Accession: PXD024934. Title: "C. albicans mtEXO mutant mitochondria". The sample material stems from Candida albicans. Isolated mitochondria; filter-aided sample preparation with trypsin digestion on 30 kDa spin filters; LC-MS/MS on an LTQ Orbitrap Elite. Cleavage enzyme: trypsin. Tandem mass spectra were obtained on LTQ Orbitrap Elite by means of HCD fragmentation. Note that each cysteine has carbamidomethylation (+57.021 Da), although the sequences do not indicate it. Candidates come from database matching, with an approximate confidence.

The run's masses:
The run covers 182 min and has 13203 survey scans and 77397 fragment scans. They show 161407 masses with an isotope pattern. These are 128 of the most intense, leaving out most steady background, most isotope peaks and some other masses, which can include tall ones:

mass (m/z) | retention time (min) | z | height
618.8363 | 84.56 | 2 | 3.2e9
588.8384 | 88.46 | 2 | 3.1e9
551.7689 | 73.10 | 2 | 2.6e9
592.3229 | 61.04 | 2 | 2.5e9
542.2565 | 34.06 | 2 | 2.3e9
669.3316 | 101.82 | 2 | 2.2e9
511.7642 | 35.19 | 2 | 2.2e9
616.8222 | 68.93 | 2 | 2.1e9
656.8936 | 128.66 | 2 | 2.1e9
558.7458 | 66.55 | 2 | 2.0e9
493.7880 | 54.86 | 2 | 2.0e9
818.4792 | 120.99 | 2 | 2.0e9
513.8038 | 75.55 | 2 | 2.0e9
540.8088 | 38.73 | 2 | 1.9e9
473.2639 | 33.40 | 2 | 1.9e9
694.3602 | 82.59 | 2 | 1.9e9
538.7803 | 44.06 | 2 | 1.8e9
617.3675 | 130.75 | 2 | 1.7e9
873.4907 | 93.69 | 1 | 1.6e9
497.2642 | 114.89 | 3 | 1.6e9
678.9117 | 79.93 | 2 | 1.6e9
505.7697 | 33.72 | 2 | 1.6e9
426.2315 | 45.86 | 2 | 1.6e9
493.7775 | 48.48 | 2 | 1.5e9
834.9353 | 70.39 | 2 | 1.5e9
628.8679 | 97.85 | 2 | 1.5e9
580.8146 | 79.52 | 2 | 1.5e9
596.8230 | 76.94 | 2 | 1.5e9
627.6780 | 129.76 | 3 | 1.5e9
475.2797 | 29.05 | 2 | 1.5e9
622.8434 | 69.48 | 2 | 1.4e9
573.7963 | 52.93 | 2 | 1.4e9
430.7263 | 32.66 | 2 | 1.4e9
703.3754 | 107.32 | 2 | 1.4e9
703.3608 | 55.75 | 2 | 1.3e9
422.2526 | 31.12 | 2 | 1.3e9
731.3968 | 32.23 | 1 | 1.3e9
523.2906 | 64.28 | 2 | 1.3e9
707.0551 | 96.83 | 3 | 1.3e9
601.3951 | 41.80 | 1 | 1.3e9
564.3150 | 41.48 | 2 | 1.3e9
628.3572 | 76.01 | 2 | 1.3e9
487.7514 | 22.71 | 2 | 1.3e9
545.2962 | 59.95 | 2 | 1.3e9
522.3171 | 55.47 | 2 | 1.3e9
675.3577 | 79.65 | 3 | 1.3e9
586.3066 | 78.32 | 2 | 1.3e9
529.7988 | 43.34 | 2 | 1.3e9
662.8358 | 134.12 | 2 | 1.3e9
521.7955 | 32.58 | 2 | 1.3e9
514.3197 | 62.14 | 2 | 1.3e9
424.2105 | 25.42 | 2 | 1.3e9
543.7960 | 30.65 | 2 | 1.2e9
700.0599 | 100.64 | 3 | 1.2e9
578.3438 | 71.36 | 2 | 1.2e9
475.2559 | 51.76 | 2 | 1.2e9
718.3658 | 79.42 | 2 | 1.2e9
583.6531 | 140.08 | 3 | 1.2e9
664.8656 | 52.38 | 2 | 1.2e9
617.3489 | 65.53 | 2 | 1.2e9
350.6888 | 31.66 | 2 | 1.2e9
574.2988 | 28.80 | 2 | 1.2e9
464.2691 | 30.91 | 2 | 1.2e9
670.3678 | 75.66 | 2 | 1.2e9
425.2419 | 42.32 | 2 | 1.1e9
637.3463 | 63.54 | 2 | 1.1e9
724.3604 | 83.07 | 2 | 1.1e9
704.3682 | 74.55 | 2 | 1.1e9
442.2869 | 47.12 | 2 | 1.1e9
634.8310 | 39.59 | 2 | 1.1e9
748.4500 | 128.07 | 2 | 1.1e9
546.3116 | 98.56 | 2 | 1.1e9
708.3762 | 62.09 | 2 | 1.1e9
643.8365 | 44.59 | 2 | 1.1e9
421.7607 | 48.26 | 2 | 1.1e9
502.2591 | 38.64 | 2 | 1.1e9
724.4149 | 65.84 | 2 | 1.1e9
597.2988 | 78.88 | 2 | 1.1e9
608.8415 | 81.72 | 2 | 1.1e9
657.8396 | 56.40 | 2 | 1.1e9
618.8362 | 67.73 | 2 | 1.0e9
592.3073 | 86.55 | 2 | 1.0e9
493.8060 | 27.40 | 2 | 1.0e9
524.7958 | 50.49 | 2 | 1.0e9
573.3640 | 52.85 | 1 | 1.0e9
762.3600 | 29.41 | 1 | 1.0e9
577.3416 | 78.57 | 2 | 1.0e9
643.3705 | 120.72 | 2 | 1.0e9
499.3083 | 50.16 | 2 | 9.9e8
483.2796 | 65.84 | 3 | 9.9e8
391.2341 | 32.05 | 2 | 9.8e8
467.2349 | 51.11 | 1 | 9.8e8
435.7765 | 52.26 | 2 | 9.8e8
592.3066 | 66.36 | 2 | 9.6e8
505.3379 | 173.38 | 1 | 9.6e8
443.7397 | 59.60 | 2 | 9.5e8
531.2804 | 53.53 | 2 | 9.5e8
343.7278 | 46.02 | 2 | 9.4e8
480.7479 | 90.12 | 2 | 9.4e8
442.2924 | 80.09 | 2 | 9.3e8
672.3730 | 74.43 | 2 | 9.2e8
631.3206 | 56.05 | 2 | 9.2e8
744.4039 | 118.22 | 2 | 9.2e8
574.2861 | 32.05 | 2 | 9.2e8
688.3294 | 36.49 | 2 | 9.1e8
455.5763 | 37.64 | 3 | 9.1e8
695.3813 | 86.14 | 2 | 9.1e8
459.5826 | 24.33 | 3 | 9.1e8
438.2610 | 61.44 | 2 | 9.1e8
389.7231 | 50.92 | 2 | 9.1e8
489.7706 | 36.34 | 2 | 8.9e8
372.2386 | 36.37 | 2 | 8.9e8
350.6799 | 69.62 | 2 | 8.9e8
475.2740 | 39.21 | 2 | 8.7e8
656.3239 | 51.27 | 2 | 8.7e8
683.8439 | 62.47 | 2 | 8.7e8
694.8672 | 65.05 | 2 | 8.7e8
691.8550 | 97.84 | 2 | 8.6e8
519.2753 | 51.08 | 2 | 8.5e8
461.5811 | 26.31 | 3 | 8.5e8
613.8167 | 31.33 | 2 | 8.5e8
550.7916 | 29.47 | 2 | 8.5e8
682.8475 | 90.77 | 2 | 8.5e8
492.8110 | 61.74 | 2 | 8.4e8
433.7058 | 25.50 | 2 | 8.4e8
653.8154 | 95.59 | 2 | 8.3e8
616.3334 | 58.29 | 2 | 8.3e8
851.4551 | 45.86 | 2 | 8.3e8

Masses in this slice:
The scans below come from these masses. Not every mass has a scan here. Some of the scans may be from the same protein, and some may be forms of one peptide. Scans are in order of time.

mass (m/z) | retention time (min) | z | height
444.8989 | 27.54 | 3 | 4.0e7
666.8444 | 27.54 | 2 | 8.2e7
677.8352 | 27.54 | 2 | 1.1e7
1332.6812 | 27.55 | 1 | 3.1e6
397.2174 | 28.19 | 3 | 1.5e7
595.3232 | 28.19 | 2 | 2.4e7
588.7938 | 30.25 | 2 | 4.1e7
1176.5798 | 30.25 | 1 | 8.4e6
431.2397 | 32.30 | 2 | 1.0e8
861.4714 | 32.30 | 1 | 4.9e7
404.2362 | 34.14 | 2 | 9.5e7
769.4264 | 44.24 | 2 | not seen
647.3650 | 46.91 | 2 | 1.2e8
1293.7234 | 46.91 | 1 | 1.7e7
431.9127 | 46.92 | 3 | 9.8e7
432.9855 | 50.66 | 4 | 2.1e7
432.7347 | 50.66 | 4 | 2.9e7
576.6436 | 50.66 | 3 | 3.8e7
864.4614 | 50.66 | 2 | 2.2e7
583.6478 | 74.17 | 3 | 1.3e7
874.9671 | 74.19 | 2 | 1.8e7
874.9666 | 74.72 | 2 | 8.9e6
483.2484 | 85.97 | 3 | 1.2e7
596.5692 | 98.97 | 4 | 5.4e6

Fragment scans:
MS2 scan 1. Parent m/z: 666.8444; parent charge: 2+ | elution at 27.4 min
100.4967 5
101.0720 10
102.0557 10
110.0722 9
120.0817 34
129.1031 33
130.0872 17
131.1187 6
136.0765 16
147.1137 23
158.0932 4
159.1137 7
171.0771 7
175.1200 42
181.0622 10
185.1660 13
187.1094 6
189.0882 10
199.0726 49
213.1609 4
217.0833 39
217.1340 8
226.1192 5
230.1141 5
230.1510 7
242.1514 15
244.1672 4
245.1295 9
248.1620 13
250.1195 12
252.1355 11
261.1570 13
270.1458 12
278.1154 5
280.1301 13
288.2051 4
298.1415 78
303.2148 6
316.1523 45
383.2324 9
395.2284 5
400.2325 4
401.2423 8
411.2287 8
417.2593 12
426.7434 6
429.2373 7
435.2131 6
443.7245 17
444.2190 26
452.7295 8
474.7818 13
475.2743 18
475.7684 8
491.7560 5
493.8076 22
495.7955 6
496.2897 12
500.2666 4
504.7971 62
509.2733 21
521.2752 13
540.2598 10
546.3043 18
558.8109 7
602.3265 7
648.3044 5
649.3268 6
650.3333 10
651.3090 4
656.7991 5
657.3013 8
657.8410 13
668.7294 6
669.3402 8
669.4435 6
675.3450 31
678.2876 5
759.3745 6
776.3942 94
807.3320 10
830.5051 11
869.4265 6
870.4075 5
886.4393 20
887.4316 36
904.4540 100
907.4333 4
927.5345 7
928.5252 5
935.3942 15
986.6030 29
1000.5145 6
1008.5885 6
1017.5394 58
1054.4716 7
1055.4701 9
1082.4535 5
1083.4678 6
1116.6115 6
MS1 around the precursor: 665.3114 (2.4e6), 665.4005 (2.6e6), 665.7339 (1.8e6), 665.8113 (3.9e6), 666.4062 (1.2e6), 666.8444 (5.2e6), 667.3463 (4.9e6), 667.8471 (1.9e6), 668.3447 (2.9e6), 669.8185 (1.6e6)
Fragment matches: {"Q immonium": 101.0720, "a1+": 102.0557, "y1-NH3+": 158.0932, "int. SV-CO": 159.1137, "y1+": 175.1200, "int. VI-CO": 185.1660, "int. SV": 187.1094, "a2+": 189.0882, "b2-H2O+": 199.0726, "int. VI": 213.1609, "b2+": 217.0833, "int. QT": 230.1141, "int. IQ": 242.1514, "b3-H2O+": 298.1415, "y2+": 303.2148, "b3+": 316.1523, "y3-NH3+": 400.2325, "a4+": 401.2423, "b4-H2O+": 411.2287, "y3+": 417.2593, "b4+": 429.2373, "y7-H2O++": 443.7245, "y7-NH3++": 444.2190, "y7++": 452.7295, "y8-H2O++": 500.2666, "y8++": 509.2733, "y4+": 546.3043, "y9++": 558.8109, "y10++": 602.3265, "prec-H2O++": 657.8410, "y5+": 675.3450, "y6-NH3+": 759.3745, "y6+": 776.3942, "y7-H2O+": 886.4393, "y7-NH3+": 887.4316, "y7+": 904.4540, "y8-NH3+": 1000.5145, "y8+": 1017.5394, "y9+": 1116.6115}
Top candidate: ESVIQTEENKR (secure)
Source protein: Mitochondrial 37S ribosomal protein MRPS28 (CAALFM_CR01370CA, A0A1D8PRY0)
Likely interfering peptide: NYERDEQFTK (2+, m/z 665.31): y1+ 147.1137, y2+ 248.1620, b2+ 278.1154, y3+ 395.2284, b5+ 678.2876, b6+ 807.3320, b7+ 935.3942, b8+ 1082.4535

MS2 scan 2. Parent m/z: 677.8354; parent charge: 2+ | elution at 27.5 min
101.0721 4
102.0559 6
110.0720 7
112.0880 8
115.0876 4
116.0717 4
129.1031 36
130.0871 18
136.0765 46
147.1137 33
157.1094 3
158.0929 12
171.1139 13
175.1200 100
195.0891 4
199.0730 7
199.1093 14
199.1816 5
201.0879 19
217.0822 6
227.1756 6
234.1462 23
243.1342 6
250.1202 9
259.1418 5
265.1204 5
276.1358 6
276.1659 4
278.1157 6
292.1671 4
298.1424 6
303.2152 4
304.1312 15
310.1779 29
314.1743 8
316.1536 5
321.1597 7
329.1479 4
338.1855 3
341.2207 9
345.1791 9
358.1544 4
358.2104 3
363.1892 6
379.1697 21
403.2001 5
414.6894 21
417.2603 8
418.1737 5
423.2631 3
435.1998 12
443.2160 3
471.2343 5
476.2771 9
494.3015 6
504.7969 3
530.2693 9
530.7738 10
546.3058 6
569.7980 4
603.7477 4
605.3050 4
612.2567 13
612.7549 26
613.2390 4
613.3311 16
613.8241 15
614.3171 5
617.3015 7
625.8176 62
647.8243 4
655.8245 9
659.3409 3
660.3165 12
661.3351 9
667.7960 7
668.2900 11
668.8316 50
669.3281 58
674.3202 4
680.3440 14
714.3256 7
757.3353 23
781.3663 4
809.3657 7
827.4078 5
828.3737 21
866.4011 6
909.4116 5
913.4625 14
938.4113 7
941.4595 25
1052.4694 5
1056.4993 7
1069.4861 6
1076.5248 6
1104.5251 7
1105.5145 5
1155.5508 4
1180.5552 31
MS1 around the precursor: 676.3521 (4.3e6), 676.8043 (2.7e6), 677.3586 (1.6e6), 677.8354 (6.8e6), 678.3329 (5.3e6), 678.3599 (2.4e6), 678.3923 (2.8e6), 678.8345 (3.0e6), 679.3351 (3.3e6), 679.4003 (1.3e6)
Compared with scan 1, the neutral mass is about 21.98 Da heavier. The peaks in common include that scan's b2+, b3+, y1+, y2+, y3+ and y4+. Shifted by that mass, divided by the ion's charge: that scan's y9++ to 569.7980.
Fragment matches: {"Q immonium": 101.0721, "a1+": 102.0559, "R-NH3 immonium": 112.0880, "y1-H2O+": 157.1094, "y1-NH3+": 158.0929, "y1+": 175.1200, "b2-H2O+": 199.0730, "b2+": 217.0822, "b3-H2O+": 298.1424, "y2+": 303.2152, "b3+": 316.1536, "int. VIQ": 341.2207, "y3+": 417.2603, "y4+": 546.3058, "y9++": 569.7980, "prec-H2O++": 668.8316, "prec-NH3++": 669.3281, "b7+": 809.3657, "y7-NH3+": 909.4116, "b8+": 938.4113, "b9+": 1052.4694, "b10+": 1180.5552}
Top candidate: ESVIQTEENKR with a sodium ion in place of a proton (+21.982 Da) (unlocalised) (probable)
Source protein: Mitochondrial 37S ribosomal protein MRPS28 (CAALFM_CR01370CA, A0A1D8PRY0)

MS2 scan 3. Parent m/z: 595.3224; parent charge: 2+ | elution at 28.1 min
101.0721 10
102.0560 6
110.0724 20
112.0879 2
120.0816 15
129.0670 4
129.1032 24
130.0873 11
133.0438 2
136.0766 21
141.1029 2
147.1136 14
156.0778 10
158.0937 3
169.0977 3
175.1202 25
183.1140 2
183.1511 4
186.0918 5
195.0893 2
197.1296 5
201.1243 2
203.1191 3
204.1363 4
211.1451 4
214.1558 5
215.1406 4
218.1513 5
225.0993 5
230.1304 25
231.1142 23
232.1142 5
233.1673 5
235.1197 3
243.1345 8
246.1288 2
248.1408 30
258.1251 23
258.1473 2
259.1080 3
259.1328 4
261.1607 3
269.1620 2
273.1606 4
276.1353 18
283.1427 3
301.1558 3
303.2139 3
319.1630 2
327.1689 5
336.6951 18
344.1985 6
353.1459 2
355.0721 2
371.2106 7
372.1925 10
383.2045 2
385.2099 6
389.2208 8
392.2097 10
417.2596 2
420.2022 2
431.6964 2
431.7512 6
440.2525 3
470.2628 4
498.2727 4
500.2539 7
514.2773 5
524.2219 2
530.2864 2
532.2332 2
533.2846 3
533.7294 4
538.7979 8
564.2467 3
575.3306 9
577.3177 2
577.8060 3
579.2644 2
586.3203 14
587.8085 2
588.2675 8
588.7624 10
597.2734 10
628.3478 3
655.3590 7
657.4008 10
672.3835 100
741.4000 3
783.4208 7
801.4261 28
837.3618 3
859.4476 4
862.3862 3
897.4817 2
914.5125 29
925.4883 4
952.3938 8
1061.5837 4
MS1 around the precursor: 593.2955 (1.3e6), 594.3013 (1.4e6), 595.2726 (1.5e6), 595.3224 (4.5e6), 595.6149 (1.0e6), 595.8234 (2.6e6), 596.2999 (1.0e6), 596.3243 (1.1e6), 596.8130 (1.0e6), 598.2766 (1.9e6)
Fragment matches: {"a1+": 101.0721, "E immonium": 102.0560, "R-NH3 immonium": 112.0879, "F immonium": 120.0816, "y1-NH3+": 158.0937, "y1+": 175.1202, "int. IE-CO": 215.1406, "int. FI-CO": 233.1673, "int. IE": 243.1345, "a2+": 248.1408, "b2-H2O+": 258.1251, "b2-NH3+": 259.1080, "int. FI": 261.1607, "b2+": 276.1353, "y2+": 303.2139, "y6++": 336.6951, "b3-H2O+": 371.2106, "b3-NH3+": 372.1925, "b3+": 389.2208, "y7-H2O++": 392.2097, "y3+": 417.2596, "int. PGTNK": 498.2727, "b4-H2O+": 500.2539, "y5+": 575.3306, "prec-H2O++": 586.3203, "y6-NH3+": 655.3590, "y6+": 672.3835, "y7-H2O+": 783.4208, "y7+": 801.4261, "y8-NH3+": 897.4817, "y8+": 914.5125, "y9+": 1061.5837}
Top candidate: QFIEPGTNKR (secure)
Source protein: Mitochondrial 37S ribosomal protein MRPS28 (CAALFM_CR01370CA, A0A1D8PRY0)

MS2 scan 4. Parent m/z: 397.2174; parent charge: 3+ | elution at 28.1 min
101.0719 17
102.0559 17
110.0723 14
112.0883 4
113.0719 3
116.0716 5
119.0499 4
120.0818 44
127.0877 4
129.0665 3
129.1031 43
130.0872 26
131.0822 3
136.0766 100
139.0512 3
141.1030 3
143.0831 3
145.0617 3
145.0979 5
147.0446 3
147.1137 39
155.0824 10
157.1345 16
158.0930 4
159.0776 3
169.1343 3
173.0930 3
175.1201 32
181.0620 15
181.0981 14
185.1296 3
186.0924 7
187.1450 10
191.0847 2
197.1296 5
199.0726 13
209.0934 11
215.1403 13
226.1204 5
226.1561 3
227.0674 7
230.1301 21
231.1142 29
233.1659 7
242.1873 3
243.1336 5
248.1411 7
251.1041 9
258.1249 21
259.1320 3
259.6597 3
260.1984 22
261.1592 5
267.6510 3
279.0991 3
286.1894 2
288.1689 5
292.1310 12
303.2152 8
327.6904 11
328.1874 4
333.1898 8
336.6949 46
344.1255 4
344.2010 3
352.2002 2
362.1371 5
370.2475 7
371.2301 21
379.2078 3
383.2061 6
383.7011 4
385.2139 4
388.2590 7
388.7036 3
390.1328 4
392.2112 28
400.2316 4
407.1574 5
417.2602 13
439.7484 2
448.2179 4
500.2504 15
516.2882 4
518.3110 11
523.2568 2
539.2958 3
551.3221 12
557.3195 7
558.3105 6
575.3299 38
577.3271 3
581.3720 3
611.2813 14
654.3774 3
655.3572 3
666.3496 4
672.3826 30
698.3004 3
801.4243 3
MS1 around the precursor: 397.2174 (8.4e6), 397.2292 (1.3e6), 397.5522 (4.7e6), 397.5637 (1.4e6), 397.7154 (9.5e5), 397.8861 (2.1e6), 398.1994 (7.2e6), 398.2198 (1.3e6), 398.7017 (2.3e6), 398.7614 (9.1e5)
The same neutral mass as scan 3, in a different charge state and at about the same time. The peaks in common include that scan's y1+, y2+, y3+, y5+, y6+, y6++ and y7+.
Fragment matches: {"a1+": 101.0719, "E immonium": 102.0559, "R-NH3 immonium": 112.0883, "F immonium": 120.0818, "y1-NH3+": 158.0930, "y1+": 175.1201, "a2+": 248.1411, "b2-H2O+": 258.1249, "y4++": 259.6597, "y2-NH3+": 286.1894, "y5++": 288.1689, "y2+": 303.2152, "y6-H2O++": 327.6904, "y6++": 336.6949, "y7-H2O++": 392.2112, "y3-NH3+": 400.2316, "y3+": 417.2602, "b4-H2O+": 500.2504, "y4+": 518.3110, "y5-H2O+": 557.3195, "y5+": 575.3299, "y6-H2O+": 654.3774, "y6-NH3+": 655.3572, "y6+": 672.3826, "y7+": 801.4243}
Top candidate: QFIEPGTNKR (secure)
Source protein: Mitochondrial 37S ribosomal protein MRPS28 (CAALFM_CR01370CA, A0A1D8PRY0)

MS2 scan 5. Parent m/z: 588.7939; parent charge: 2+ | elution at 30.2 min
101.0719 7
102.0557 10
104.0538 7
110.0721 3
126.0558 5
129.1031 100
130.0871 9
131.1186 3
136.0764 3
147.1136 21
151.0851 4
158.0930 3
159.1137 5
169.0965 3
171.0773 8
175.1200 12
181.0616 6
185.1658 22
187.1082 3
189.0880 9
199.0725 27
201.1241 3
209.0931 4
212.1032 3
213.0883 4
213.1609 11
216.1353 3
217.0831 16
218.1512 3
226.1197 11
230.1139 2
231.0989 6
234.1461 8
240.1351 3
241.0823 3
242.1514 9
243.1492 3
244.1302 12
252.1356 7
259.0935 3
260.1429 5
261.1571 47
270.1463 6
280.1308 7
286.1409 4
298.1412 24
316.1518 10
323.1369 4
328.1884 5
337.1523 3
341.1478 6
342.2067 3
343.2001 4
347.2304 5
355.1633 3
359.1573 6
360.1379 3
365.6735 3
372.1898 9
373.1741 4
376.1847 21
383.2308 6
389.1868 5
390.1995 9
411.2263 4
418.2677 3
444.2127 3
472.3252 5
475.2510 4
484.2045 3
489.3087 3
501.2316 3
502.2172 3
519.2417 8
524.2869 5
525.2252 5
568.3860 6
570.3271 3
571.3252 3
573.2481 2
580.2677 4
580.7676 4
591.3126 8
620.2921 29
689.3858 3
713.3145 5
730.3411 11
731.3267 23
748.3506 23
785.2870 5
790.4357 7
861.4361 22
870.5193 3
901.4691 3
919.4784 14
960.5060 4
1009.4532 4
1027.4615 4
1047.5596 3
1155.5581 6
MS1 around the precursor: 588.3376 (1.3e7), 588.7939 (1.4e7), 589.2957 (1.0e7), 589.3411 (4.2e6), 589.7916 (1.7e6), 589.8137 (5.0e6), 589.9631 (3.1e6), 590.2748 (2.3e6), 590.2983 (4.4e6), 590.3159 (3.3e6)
Against scan 1, this peptide measures about 156.10 Da lighter. Shared peaks include that scan's b2+ and b3+. Moved by the same mass: scan 1's y2+ to 147.1136 (y1+ here), y3+ to 261.1571 (y2+ here), y4+ to 390.1995 (y3+ here), y5+ to 519.2417 (y4+ here), y6+ to 620.2921 (y5+ here).
Fragment matches: {"Q immonium": 101.0719, "a1+": 102.0557, "y1-H2O+": 129.1031, "y1-NH3+": 130.0871, "y1+": 147.1136, "int. SV-CO": 159.1137, "int. SV-H2O": 169.0965, "int. VI-CO": 185.1658, "int. SV": 187.1082, "a2+": 189.0880, "b2-H2O+": 199.0725, "int. QT-H2O": 212.1032, "int. TE-H2O": 213.0883, "int. VI": 213.1609, "b2+": 217.0831, "int. QT": 230.1139, "int. TE": 231.0989, "int. EE-H2O": 241.0823, "int. IQ": 242.1514, "y2-NH3+": 244.1302, "int. EE": 259.0935, "y2+": 261.1571, "b3-H2O+": 298.1412, "b3+": 316.1518, "int. QTE-H2O": 341.1478, "int. IQT": 343.2001, "int. QTE": 359.1573, "y6-H2O++": 365.6735, "y3-H2O+": 372.1898, "y3-NH3+": 373.1741, "y3+": 390.1995, "b4-H2O+": 411.2263, "y4-H2O+": 501.2316, "y4-NH3+": 502.2172, "y4+": 519.2417, "y5+": 620.2921, "y6-H2O+": 730.3411, "y6-NH3+": 731.3267, "y6+": 748.3506, "y7+": 861.4361, "y8+": 960.5060}
Top candidate: ESVIQTEENK (secure)
Source protein: Mitochondrial 37S ribosomal protein MRPS28 (CAALFM_CR01370CA, A0A1D8PRY0)

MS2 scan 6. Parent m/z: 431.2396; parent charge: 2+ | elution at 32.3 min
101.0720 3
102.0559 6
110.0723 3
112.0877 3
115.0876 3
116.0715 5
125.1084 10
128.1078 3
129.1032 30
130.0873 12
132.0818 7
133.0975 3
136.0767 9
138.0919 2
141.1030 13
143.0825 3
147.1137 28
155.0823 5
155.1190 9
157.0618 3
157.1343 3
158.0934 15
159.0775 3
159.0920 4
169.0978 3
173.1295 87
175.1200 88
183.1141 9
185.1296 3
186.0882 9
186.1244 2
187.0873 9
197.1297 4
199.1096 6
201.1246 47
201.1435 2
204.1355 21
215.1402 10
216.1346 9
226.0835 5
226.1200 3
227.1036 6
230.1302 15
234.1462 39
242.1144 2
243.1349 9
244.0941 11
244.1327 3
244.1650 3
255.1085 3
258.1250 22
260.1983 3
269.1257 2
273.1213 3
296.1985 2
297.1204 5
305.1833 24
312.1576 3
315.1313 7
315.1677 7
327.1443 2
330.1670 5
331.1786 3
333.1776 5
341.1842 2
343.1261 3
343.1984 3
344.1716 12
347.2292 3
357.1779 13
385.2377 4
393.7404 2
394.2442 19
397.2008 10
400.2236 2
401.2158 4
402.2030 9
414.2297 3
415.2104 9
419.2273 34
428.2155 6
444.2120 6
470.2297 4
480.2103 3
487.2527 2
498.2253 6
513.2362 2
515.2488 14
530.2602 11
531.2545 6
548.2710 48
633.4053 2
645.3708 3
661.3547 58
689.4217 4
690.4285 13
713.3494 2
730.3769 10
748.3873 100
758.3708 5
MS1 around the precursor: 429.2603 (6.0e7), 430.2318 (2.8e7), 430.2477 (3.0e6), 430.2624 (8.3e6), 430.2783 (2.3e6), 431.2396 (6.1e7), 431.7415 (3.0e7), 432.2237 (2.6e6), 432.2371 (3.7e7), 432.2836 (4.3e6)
Fragment matches: {"E immonium": 102.0559, "y1-H2O+": 129.1032, "y1-NH3+": 130.0873, "y1+": 147.1137, "int. NA-CO": 158.0934, "int. AS": 159.0775, "a2+": 173.1295, "b2-H2O+": 183.1141, "int. NA": 186.0882, "b2+": 201.1246, "int. LE-CO": 215.1402, "y2-H2O+": 216.1346, "int. EN-H2O": 226.0835, "y2+": 234.1462, "int. LE": 243.1349, "int. EN": 244.0941, "int. NAS-H2O": 255.1085, "int. NAS": 273.1213, "b3-H2O+": 296.1985, "int. ENA-H2O": 297.1204, "y3+": 305.1833, "int. SLE-H2O": 312.1576, "int. ENA": 315.1313, "int. SLE": 330.1670, "y6++": 331.1786, "int. LEN": 357.1779, "y4-H2O+": 401.2158, "y4-NH3+": 402.2030, "y4+": 419.2273, "int. LENA": 428.2155, "int. SLEN": 444.2120, "y5-H2O+": 530.2602, "y5+": 548.2710, "y6+": 661.3547, "y7-H2O+": 730.3769, "y7+": 748.3873}
Top candidate: LSLENASK (secure)
Source protein: Mitochondrial 37S ribosomal protein MRPS28 (CAALFM_CR01370CA, A0A1D8PRY0)

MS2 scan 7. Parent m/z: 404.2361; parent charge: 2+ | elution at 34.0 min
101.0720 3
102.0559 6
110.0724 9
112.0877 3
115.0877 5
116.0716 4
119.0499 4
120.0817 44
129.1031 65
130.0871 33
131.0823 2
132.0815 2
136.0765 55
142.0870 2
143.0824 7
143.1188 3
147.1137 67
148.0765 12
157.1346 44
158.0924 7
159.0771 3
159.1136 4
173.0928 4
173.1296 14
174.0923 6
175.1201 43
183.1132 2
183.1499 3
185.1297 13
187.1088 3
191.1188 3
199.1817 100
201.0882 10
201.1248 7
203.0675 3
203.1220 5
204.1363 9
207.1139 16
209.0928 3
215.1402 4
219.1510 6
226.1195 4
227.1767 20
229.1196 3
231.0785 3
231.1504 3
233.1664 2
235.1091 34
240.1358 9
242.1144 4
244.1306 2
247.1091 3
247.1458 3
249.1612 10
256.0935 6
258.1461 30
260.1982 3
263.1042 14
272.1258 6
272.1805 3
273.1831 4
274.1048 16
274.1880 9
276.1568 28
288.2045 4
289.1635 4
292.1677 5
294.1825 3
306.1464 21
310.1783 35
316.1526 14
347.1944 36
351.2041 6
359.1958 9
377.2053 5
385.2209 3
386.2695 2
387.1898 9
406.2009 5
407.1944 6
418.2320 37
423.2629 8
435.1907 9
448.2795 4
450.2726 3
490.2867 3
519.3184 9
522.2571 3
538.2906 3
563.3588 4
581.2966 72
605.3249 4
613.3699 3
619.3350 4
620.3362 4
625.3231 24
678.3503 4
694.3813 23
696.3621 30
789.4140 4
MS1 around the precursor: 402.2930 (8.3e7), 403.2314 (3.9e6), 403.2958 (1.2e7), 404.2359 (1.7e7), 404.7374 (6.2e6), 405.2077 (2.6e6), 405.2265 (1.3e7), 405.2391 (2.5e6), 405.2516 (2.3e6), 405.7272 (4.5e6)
Fragment matches: {"E immonium": 102.0559, "y1-H2O+": 129.1031, "y1-NH3+": 130.0871, "Y immonium": 136.0765, "y1+": 147.1137, "a2+": 199.1817, "b2+": 227.1767, "y2-H2O+": 258.1461, "int. AAE": 272.1258, "y2+": 276.1568, "int. YAA": 306.1464, "y3+": 347.1944, "y4+": 418.2320, "int. YAAE": 435.1907, "y5+": 581.2966, "y6+": 694.3813}
Top candidate: LLYAAEK (secure)
Source protein: Mitochondrial 37S ribosomal protein MRPS28 (CAALFM_CR01370CA, A0A1D8PRY0)
Likely interfering peptide: LASDIYK (2+, m/z 405.23): b2+ 185.1297, y2+ 310.1783, b4+ 387.1898, y3+ 423.2629, y4+ 538.2906, y5+ 625.3231, y6+ 696.3621

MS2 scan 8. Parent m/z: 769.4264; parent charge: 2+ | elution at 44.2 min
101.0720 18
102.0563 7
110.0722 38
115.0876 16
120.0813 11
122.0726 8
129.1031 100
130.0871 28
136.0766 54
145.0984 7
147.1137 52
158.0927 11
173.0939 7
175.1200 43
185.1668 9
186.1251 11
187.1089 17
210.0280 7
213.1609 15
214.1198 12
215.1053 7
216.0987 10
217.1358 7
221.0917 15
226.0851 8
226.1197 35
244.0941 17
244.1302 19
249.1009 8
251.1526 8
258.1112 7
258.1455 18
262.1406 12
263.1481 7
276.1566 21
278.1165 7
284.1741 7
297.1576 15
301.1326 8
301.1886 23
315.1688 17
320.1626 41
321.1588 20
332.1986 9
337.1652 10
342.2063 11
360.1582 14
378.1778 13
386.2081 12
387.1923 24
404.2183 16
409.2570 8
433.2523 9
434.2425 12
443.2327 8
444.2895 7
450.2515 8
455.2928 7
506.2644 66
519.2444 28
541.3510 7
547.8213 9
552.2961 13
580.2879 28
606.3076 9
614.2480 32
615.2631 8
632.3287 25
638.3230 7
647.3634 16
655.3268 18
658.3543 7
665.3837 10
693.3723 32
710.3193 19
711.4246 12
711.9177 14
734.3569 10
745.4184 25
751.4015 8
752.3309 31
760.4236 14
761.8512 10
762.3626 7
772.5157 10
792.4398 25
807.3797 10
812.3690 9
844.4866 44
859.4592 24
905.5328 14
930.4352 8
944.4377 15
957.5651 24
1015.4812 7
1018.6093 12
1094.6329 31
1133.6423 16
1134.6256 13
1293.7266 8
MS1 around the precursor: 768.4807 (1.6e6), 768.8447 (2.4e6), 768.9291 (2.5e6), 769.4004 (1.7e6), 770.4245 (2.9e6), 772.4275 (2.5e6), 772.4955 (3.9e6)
Fragment matches: {"Q immonium": 101.0720, "E immonium": 102.0563, "H immonium": 110.0722, "y1-H2O+": 129.1031, "y1-NH3+": 130.0871, "y1+": 147.1137, "b2-H2O+": 226.1197, "b2+": 244.1302, "y2-H2O+": 258.1455, "y2+": 276.1566, "b3-H2O+": 297.1576, "b3+": 315.1688, "int. AQH": 337.1652, "int. ILD": 342.2063, "y3-H2O+": 386.2081, "y3-NH3+": 387.1923, "y3+": 404.2183, "b4+": 443.2327, "int. AQHI": 450.2515, "y4+": 519.2444, "y9++": 547.8213, "a5+": 552.2961, "b5+": 580.2879, "y5+": 632.3287, "y11++": 647.3634, "b6+": 693.3723, "y12++": 711.4246, "y6+": 745.4184, "prec-NH3++": 760.4236, "b7+": 792.4398, "y7+": 844.4866, "b8+": 905.5328, "y8+": 957.5651, "b9+": 1018.6093, "y9+": 1094.6329, "b10+": 1133.6423, "y11+": 1293.7266}
Top candidate: DKAQHIVILDQEK selected as M+1 (secure)
Source protein: Small ribosomal subunit protein eS25 (RPS25B, A0A1D8PNQ6)

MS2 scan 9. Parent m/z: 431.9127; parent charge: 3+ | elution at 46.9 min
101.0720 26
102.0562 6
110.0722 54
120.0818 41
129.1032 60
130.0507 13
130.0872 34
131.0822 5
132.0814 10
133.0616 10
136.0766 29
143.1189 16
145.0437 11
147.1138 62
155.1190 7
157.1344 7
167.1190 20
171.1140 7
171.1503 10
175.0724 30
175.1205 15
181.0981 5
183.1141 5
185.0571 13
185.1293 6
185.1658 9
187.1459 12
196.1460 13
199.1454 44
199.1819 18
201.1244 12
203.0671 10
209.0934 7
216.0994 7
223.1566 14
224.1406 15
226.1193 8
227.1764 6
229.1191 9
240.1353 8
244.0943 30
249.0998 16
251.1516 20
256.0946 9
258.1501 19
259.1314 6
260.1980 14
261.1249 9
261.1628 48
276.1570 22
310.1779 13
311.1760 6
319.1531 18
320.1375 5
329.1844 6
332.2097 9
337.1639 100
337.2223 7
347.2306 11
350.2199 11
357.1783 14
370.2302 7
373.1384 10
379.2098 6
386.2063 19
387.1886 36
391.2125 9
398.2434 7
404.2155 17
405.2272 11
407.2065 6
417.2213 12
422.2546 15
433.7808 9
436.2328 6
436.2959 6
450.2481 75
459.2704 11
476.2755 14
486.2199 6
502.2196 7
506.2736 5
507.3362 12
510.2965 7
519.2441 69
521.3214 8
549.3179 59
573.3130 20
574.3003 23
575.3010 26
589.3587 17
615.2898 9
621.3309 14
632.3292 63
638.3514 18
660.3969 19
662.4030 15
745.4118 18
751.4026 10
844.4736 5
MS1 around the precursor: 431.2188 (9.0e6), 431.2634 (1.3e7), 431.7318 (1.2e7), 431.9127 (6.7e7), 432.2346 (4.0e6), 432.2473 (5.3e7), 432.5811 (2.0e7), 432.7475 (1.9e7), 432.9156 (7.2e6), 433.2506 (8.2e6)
Fragment matches: {"Q immonium": 101.0720, "E immonium": 102.0562, "H immonium": 110.0722, "y1-H2O+": 129.1032, "y1-NH3+": 130.0872, "y1+": 147.1138, "y2-NH3+": 259.1314, "y2+": 276.1570, "b3-H2O+": 319.1531, "b3-NH3+": 320.1375, "b3+": 337.1639, "int. HIV": 350.2199, "int. LDQ": 357.1783, "int. DQE": 373.1384, "int. QHI": 379.2098, "y3-H2O+": 386.2063, "y3-NH3+": 387.1886, "y3+": 404.2155, "a4+": 422.2546, "b4+": 450.2481, "int. LDQE": 486.2199, "y4-NH3+": 502.2196, "y4+": 519.2441, "a5+": 521.3214, "b5+": 549.3179, "y5+": 632.3292, "b6+": 662.4030, "y6+": 745.4118}
Top candidate: AQHIVILDQEK (secure)
Source protein: Small ribosomal subunit protein eS25 (RPS25B, A0A1D8PNQ6)

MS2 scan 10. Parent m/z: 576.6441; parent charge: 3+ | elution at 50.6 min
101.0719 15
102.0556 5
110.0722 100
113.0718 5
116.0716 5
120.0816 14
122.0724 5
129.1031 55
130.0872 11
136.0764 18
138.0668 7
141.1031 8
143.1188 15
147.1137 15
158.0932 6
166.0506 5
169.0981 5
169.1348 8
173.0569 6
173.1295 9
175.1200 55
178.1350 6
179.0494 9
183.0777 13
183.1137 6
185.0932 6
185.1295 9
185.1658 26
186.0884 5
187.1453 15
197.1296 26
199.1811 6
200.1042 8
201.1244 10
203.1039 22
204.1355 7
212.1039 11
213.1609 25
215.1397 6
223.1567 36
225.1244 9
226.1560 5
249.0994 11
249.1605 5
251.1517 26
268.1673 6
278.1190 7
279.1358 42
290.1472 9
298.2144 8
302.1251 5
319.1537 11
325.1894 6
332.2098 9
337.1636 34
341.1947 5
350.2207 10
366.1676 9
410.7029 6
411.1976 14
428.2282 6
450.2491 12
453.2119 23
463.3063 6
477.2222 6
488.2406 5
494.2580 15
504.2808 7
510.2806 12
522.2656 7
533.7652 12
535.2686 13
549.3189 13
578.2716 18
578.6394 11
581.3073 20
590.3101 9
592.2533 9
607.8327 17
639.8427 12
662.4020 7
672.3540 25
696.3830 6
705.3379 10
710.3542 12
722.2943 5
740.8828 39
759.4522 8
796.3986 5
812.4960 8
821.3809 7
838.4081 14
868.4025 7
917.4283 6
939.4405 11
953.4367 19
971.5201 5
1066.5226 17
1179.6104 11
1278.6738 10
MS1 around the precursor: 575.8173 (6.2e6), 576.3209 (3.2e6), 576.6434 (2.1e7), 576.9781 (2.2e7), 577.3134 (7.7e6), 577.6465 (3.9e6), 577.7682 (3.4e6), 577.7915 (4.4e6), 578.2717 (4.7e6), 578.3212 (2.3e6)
Against scan 9, the neutral mass is about 434.19 Da heavier. Shared peaks include that scan's b3+, b4+, b5+ and b6+. Moved by the same mass: that scan's y1+ to 581.3073 (y4+ here), y2+ to 710.3542 (y5+ here), y3+ to 838.4081 (y6+ here), y4+ to 953.4367 (y7+ here), y5+ to 1066.5226 (y8+ here).
Fragment matches: {"Q immonium": 101.0719, "E immonium": 102.0556, "H immonium": 110.0722, "Y immonium": 136.0764, "y1-NH3+": 158.0932, "y1+": 175.1200, "b2-NH3+": 183.0777, "b2+": 200.1042, "y2+": 290.1472, "b3-H2O+": 319.1537, "b3+": 337.1636, "int. HIV": 350.2207, "y6-H2O++": 410.7029, "y6-NH3++": 411.1976, "b4+": 450.2491, "y3+": 453.2119, "int. HIVI": 463.3063, "y7++": 477.2222, "y12+++": 510.2806, "y8++": 533.7652, "b5+": 549.3189, "y4+": 581.3073, "y9++": 590.3101, "y10++": 639.8427, "b6+": 662.4020, "y11++": 696.3830, "y5+": 710.3542, "y6-NH3+": 821.3809, "y6+": 838.4081, "y7+": 953.4367, "y8+": 1066.5226, "y9+": 1179.6104, "y10+": 1278.6738}
Top candidate: AQHIVILDQEKYDR (secure)
Source protein: Small ribosomal subunit protein eS25 (RPS25B, A0A1D8PNQ6)
Likely interfering peptide: LTAYLEQCR (2+, m/z 577.29): b2+ 215.1397, y4+ 592.2533, y5+ 705.3379, y6+ 868.4025, y7+ 939.4405

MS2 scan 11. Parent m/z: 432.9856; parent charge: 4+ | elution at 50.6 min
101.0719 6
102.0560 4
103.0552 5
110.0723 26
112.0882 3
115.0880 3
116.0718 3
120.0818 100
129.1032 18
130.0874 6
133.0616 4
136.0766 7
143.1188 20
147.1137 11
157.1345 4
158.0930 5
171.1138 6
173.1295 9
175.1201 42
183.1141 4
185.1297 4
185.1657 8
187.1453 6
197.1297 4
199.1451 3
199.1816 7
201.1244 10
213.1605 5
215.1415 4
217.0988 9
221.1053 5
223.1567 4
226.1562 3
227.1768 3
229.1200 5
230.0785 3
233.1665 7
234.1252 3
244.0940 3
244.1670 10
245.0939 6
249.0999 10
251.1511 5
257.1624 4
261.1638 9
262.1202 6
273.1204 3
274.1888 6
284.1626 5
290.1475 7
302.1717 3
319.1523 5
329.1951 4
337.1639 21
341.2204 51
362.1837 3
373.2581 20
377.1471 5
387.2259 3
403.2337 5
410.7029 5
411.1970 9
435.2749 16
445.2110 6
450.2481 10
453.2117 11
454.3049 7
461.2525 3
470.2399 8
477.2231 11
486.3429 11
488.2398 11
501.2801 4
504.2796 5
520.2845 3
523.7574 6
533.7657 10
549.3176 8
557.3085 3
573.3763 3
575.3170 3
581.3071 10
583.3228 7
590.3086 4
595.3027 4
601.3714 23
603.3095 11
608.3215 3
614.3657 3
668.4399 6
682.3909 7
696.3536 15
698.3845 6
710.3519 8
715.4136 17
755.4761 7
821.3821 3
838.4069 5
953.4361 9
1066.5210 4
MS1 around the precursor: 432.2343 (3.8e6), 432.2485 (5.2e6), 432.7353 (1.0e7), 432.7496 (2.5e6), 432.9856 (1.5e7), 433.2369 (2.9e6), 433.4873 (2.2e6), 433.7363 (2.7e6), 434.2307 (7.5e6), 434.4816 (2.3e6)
Fragment matches: {"Q immonium": 101.0719, "E immonium": 102.0560, "H immonium": 110.0723, "R-NH3 immonium": 112.0882, "Y immonium": 136.0766, "y1-NH3+": 158.0930, "y1+": 175.1201, "y2-NH3+": 273.1204, "y2+": 290.1475, "b3-H2O+": 319.1523, "b3+": 337.1639, "y6-H2O++": 410.7029, "y6-NH3++": 411.1970, "b4+": 450.2481, "y3+": 453.2117, "y7++": 477.2231, "b9-NH3++": 501.2801, "y8++": 533.7657, "b5+": 549.3176, "y4+": 581.3071, "y9++": 590.3086, "y5+": 710.3519, "y6-NH3+": 821.3821, "y6+": 838.4069, "y7+": 953.4361, "y8+": 1066.5210}
Top candidate: AQHIVILDQEKYDR selected as M+1 (secure)
Source protein: Small ribosomal subunit protein eS25 (RPS25B, A0A1D8PNQ6)

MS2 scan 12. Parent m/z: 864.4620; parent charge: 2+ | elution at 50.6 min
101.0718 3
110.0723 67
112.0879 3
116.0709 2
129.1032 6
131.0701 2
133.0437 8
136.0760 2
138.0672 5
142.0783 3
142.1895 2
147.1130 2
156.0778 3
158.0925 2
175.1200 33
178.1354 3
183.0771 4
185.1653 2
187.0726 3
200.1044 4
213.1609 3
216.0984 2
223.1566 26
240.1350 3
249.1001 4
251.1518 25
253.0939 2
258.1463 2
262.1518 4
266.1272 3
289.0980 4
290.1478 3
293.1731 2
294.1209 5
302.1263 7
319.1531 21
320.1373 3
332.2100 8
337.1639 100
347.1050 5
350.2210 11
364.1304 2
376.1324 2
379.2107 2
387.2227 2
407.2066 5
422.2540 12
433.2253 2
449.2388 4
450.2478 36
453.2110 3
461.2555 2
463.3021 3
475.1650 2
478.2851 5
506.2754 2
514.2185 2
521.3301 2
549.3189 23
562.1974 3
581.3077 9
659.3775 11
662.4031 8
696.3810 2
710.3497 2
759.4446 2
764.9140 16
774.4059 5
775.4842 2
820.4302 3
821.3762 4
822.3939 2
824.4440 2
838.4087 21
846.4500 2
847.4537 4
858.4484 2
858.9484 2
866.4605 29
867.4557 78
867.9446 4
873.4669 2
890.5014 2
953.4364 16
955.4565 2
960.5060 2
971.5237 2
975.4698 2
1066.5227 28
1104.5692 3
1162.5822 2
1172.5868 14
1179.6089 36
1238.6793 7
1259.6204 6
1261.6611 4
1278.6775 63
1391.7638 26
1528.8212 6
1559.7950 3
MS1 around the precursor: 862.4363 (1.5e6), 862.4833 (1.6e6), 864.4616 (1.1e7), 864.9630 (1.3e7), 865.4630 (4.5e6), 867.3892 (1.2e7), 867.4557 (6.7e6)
Same neutral mass as scan 10, at another charge and at about the same time. Recurring here: that scan's y4+, y5+, y6+, y7+, y8+, y9+, y10+ and y11++.
Fragment matches: {"Q immonium": 101.0718, "H immonium": 110.0723, "R-NH3 immonium": 112.0879, "Y immonium": 136.0760, "y1-NH3+": 158.0925, "y1+": 175.1200, "b2-NH3+": 183.0771, "int. IV-CO": 185.1653, "b2+": 200.1044, "int. IV": 213.1609, "int. HI-CO": 223.1566, "int. EK-H2O": 240.1350, "int. HI": 251.1518, "int. EK": 258.1463, "int. QH": 266.1272, "y2+": 290.1478, "b3-H2O+": 319.1531, "b3-NH3+": 320.1373, "b3+": 337.1639, "int. HIV": 350.2210, "int. QHI": 379.2107, "a4+": 422.2540, "b4-NH3+": 433.2253, "b4+": 450.2478, "y3+": 453.2110, "int. HIVI": 463.3021, "b5+": 549.3189, "y4+": 581.3077, "b6+": 662.4031, "y11++": 696.3810, "y5+": 710.3497, "y12++": 764.9140, "b7+": 775.4842, "y13-NH3++": 820.4302, "y6-NH3+": 821.3762, "y6+": 838.4087, "y7+": 953.4364, "y8+": 1066.5227, "y9-NH3+": 1162.5822, "y9+": 1179.6089, "y10-NH3+": 1261.6611, "y10+": 1278.6775, "y11+": 1391.7638, "y12+": 1528.8212}
Top candidate: AQHIVILDQEKYDR (secure)
Source protein: Small ribosomal subunit protein eS25 (RPS25B, A0A1D8PNQ6)

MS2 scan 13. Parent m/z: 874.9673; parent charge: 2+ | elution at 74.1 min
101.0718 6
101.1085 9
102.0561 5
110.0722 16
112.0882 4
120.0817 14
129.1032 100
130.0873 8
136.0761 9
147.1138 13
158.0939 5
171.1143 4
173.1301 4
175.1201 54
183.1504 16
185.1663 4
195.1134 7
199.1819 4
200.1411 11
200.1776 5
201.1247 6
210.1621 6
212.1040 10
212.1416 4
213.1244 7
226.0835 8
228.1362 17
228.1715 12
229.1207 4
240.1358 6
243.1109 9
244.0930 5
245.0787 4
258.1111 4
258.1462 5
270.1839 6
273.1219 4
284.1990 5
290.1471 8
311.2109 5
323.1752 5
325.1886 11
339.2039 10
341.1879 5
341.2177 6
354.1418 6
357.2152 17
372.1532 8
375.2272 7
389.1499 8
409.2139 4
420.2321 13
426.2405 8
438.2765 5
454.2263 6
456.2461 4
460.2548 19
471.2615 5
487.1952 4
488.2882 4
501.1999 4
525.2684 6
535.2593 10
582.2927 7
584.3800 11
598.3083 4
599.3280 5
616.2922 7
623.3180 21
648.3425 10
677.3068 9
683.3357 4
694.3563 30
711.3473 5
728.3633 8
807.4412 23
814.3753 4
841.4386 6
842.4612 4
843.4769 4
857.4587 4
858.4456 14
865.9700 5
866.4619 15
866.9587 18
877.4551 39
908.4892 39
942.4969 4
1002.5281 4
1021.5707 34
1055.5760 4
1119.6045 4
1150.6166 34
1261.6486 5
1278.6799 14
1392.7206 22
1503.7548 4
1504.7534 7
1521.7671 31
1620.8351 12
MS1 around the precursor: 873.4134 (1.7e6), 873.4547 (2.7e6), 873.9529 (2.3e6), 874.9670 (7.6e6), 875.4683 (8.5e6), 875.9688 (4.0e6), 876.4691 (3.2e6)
Fragment matches: {"Q immonium": 101.0718, "a1+": 101.1085, "E immonium": 102.0561, "R-NH3 immonium": 112.0882, "Y immonium": 136.0761, "y1-NH3+": 158.0939, "int. GI": 171.1143, "y1+": 175.1201, "a2+": 200.1776, "int. VE-CO": 201.1247, "b2-H2O+": 210.1621, "int. EN-H2O": 226.0835, "b2+": 228.1715, "int. VE": 229.1207, "int. NQ": 243.1109, "int. EN": 244.0930, "int. QE": 258.1111, "y2-NH3+": 273.1219, "y2+": 290.1471, "b3-H2O+": 339.2039, "int. ENQ-H2O": 354.1418, "b3+": 357.2152, "int. ENQ": 372.1532, "y4+": 460.2548, "b4+": 471.2615, "int. ENQE": 501.1999, "b5-NH3+": 582.2927, "y5+": 623.3180, "y6+": 694.3563, "b6+": 728.3633, "y7+": 807.4412, "b7+": 841.4386, "prec-H2O++": 865.9700, "prec-NH3++": 866.4619, "prec-NH3++ isotope": 866.9587, "y8+": 908.4892, "b8+": 942.4969, "y9+": 1021.5707, "b9+": 1055.5760, "y10+": 1150.6166, "y11-NH3+": 1261.6486, "y11+": 1278.6799, "y12+": 1392.7206, "y13-H2O+": 1503.7548, "y13+": 1521.7671, "y14+": 1620.8351}
Top candidate: KVENQELTLAYGIDR (secure)
Source protein: Mitochondrial 37S ribosomal protein MRPS28 (CAALFM_CR01370CA, A0A1D8PRY0)

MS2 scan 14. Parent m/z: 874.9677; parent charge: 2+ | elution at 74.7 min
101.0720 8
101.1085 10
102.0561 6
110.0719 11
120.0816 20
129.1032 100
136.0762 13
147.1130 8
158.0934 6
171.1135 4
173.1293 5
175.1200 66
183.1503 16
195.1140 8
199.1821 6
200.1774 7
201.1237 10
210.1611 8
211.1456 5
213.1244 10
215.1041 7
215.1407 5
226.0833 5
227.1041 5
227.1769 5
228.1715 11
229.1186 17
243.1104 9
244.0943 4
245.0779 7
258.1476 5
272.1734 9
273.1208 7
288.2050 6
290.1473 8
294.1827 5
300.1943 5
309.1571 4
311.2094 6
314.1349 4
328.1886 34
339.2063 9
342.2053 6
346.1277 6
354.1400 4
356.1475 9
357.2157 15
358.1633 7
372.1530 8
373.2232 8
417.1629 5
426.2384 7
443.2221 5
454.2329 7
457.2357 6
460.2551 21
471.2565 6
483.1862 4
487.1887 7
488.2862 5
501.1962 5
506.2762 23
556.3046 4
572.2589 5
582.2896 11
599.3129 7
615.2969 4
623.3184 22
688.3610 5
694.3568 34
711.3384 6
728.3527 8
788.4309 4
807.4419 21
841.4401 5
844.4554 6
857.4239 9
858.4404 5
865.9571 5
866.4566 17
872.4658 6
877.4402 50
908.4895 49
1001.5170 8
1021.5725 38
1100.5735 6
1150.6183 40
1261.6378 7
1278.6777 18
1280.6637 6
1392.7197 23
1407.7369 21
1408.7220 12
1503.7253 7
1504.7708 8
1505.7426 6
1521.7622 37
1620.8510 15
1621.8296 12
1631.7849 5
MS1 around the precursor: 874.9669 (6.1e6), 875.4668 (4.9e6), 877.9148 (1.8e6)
The same precursor as scan 13. Shared peaks include scan 13's y6+, y7+, y8+, y9+, y10+, y11+, y12+ and y13+.
Fragment matches: {"Q immonium": 101.0720, "a1+": 101.1085, "E immonium": 102.0561, "Y immonium": 136.0762, "y1-NH3+": 158.0934, "int. GI": 171.1135, "y1+": 175.1200, "a2+": 200.1774, "int. VE-CO": 201.1237, "b2-H2O+": 210.1611, "b2-NH3+": 211.1456, "int. LT": 215.1407, "int. EN-H2O": 226.0833, "b2+": 228.1715, "int. VE": 229.1186, "int. NQ": 243.1104, "int. EN": 244.0943, "y2-NH3+": 273.1208, "y2+": 290.1473, "b3-H2O+": 339.2063, "int. ENQ-H2O": 354.1400, "b3+": 357.2157, "int. ENQ": 372.1530, "b4-NH3+": 454.2329, "y4+": 460.2551, "b4+": 471.2565, "int. ENQE": 501.1962, "b5-NH3+": 582.2896, "b5+": 599.3129, "y5+": 623.3184, "y6+": 694.3568, "b6-NH3+": 711.3384, "y7+": 807.4419, "b7+": 841.4401, "prec-H2O++": 865.9571, "prec-NH3++": 866.4566, "y8+": 908.4895, "y9+": 1021.5725, "y10+": 1150.6183, "y11+": 1278.6777, "y12+": 1392.7197, "y13+": 1521.7622}
Top candidate: KVENQELTLAYGIDR (secure)
Source protein: Mitochondrial 37S ribosomal protein MRPS28 (CAALFM_CR01370CA, A0A1D8PRY0)

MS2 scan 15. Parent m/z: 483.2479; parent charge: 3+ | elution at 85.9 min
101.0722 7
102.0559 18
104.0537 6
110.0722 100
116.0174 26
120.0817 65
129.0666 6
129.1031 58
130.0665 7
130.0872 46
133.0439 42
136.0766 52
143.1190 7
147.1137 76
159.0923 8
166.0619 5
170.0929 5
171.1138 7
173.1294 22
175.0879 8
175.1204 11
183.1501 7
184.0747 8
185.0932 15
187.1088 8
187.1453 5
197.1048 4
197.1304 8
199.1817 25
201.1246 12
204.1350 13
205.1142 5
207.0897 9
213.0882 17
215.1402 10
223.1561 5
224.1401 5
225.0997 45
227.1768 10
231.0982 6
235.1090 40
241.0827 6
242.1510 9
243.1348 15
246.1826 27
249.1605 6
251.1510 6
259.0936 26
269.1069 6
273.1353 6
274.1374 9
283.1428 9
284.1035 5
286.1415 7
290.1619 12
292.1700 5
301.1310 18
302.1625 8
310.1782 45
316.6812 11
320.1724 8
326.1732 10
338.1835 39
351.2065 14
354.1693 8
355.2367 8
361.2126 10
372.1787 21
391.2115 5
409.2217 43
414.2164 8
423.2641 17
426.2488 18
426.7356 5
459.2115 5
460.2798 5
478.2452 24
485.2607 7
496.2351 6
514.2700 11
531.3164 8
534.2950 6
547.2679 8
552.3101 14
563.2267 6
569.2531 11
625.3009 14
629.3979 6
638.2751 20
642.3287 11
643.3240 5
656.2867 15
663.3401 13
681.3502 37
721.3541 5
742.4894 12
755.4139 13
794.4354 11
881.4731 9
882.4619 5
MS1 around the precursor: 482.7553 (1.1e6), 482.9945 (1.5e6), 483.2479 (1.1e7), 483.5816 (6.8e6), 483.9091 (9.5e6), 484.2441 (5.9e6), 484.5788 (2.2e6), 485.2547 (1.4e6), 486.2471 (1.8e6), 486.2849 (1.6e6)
Fragment matches: none made
Top candidate: unassigned
Part of the spectrum fits: HSIACSLEELYK (3+, m/z 483.91): y1+ 147.1137, b2+ 225.0997, y2+ 310.1782, b3+ 338.1835, b4+ 409.2217, b5+ 569.2531, b6+ 656.2867, y5+ 681.3502

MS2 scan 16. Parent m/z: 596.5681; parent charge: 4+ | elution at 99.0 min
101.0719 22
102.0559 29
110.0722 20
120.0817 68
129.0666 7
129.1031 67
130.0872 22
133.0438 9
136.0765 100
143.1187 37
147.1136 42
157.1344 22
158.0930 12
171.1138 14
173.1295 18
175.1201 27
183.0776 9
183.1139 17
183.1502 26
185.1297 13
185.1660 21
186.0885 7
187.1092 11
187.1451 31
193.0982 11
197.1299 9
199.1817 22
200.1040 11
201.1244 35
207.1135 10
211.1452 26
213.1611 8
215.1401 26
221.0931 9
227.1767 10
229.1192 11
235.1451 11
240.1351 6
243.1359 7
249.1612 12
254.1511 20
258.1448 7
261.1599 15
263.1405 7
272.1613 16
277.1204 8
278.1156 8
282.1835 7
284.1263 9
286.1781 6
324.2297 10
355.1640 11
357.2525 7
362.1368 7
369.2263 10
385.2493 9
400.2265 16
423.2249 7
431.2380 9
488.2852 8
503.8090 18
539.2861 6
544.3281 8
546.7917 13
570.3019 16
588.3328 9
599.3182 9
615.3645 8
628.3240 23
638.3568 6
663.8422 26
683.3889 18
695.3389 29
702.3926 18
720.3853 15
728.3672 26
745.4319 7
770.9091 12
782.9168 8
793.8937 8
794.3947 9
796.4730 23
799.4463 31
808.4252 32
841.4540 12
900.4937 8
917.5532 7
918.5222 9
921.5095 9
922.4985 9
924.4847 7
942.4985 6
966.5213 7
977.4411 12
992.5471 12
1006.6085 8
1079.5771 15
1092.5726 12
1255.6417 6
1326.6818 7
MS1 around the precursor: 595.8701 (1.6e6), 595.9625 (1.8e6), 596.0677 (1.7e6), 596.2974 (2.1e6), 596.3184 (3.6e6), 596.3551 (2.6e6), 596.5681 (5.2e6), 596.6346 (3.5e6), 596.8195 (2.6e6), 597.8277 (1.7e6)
Fragment matches: {"Q immonium": 101.0719, "E immonium": 102.0559, "F immonium": 120.0817, "y1-H2O+": 129.1031, "y1-NH3+": 130.0872, "Y immonium": 136.0765, "y1+": 147.1136, "b2-NH3+": 211.1452, "y2-H2O+": 258.1448, "int. TLA": 286.1781, "y3+": 423.2249, "y9++": 546.7917, "b5+": 599.3182, "y10++": 628.3240, "y11++": 663.8422, "y12++": 720.3853, "b6+": 728.3672, "y13++": 770.9091, "b7+": 841.4540, "b8-H2O+": 924.4847, "b8+": 942.4985, "y9+": 1092.5726, "y10+": 1255.6417, "y11+": 1326.6818}
Top candidate: KVENQELTLAYGIDRVEFEK selected as M+2 (probable)
Source protein: Mitochondrial 37S ribosomal protein MRPS28 (CAALFM_CR01370CA, A0A1D8PRY0)

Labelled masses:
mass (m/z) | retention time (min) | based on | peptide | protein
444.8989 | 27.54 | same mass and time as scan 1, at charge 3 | ESVIQTEENKR | Mitochondrial 37S ribosomal protein MRPS28 (A0A1D8PRY0)
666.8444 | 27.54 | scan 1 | ESVIQTEENKR | Mitochondrial 37S ribosomal protein MRPS28 (A0A1D8PRY0)
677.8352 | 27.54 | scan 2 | ESVIQTEENKR with a sodium ion in place of a proton (+21.982 Da) (unlocalised) | Mitochondrial 37S ribosomal protein MRPS28 (A0A1D8PRY0)
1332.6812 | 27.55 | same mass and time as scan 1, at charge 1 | ESVIQTEENKR | Mitochondrial 37S ribosomal protein MRPS28 (A0A1D8PRY0)
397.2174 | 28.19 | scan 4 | QFIEPGTNKR | Mitochondrial 37S ribosomal protein MRPS28 (A0A1D8PRY0)
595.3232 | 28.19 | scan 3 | QFIEPGTNKR | Mitochondrial 37S ribosomal protein MRPS28 (A0A1D8PRY0)
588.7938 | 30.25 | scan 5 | ESVIQTEENK | Mitochondrial 37S ribosomal protein MRPS28 (A0A1D8PRY0)
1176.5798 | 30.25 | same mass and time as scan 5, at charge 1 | ESVIQTEENK | Mitochondrial 37S ribosomal protein MRPS28 (A0A1D8PRY0)
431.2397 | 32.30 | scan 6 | LSLENASK | Mitochondrial 37S ribosomal protein MRPS28 (A0A1D8PRY0)
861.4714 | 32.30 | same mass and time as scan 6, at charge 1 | LSLENASK | Mitochondrial 37S ribosomal protein MRPS28 (A0A1D8PRY0)
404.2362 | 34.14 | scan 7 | LLYAAEK | Mitochondrial 37S ribosomal protein MRPS28 (A0A1D8PRY0)
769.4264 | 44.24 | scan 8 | DKAQHIVILDQEK selected as M+1 | RPS25B
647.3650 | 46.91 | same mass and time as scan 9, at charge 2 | AQHIVILDQEK | RPS25B
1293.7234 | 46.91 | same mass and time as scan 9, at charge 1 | AQHIVILDQEK | RPS25B
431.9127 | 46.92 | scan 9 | AQHIVILDQEK | RPS25B
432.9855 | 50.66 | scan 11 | AQHIVILDQEKYDR selected as M+1 | RPS25B
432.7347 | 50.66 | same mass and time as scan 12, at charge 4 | AQHIVILDQEKYDR | RPS25B
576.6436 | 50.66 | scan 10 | AQHIVILDQEKYDR | RPS25B
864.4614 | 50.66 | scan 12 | AQHIVILDQEKYDR | RPS25B
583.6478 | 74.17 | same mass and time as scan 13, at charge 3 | KVENQELTLAYGIDR | Mitochondrial 37S ribosomal protein MRPS28 (A0A1D8PRY0)
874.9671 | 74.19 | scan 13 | KVENQELTLAYGIDR | Mitochondrial 37S ribosomal protein MRPS28 (A0A1D8PRY0)
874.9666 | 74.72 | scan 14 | KVENQELTLAYGIDR | Mitochondrial 37S ribosomal protein MRPS28 (A0A1D8PRY0)
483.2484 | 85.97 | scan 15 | unlabelled | -
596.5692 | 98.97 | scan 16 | KVENQELTLAYGIDRVEFEK selected as M+2 | Mitochondrial 37S ribosomal protein MRPS28 (A0A1D8PRY0)

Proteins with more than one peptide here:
- Scans 1, 2, 3, 4, 5, 6, 7, 13, 14 and 16: 7 peptides of Mitochondrial 37S ribosomal protein MRPS28 (CAALFM_CR01370CA, A0A1D8PRY0). These scans cover residues 41-50, 103-137 and 143-153 of its 320 residues.
- Scans 8, 9, 10, 11 and 12: 3 peptides of Small ribosomal subunit protein eS25 (RPS25B, A0A1D8PNQ6). These scans cover residues 34-49 of its 105 residues.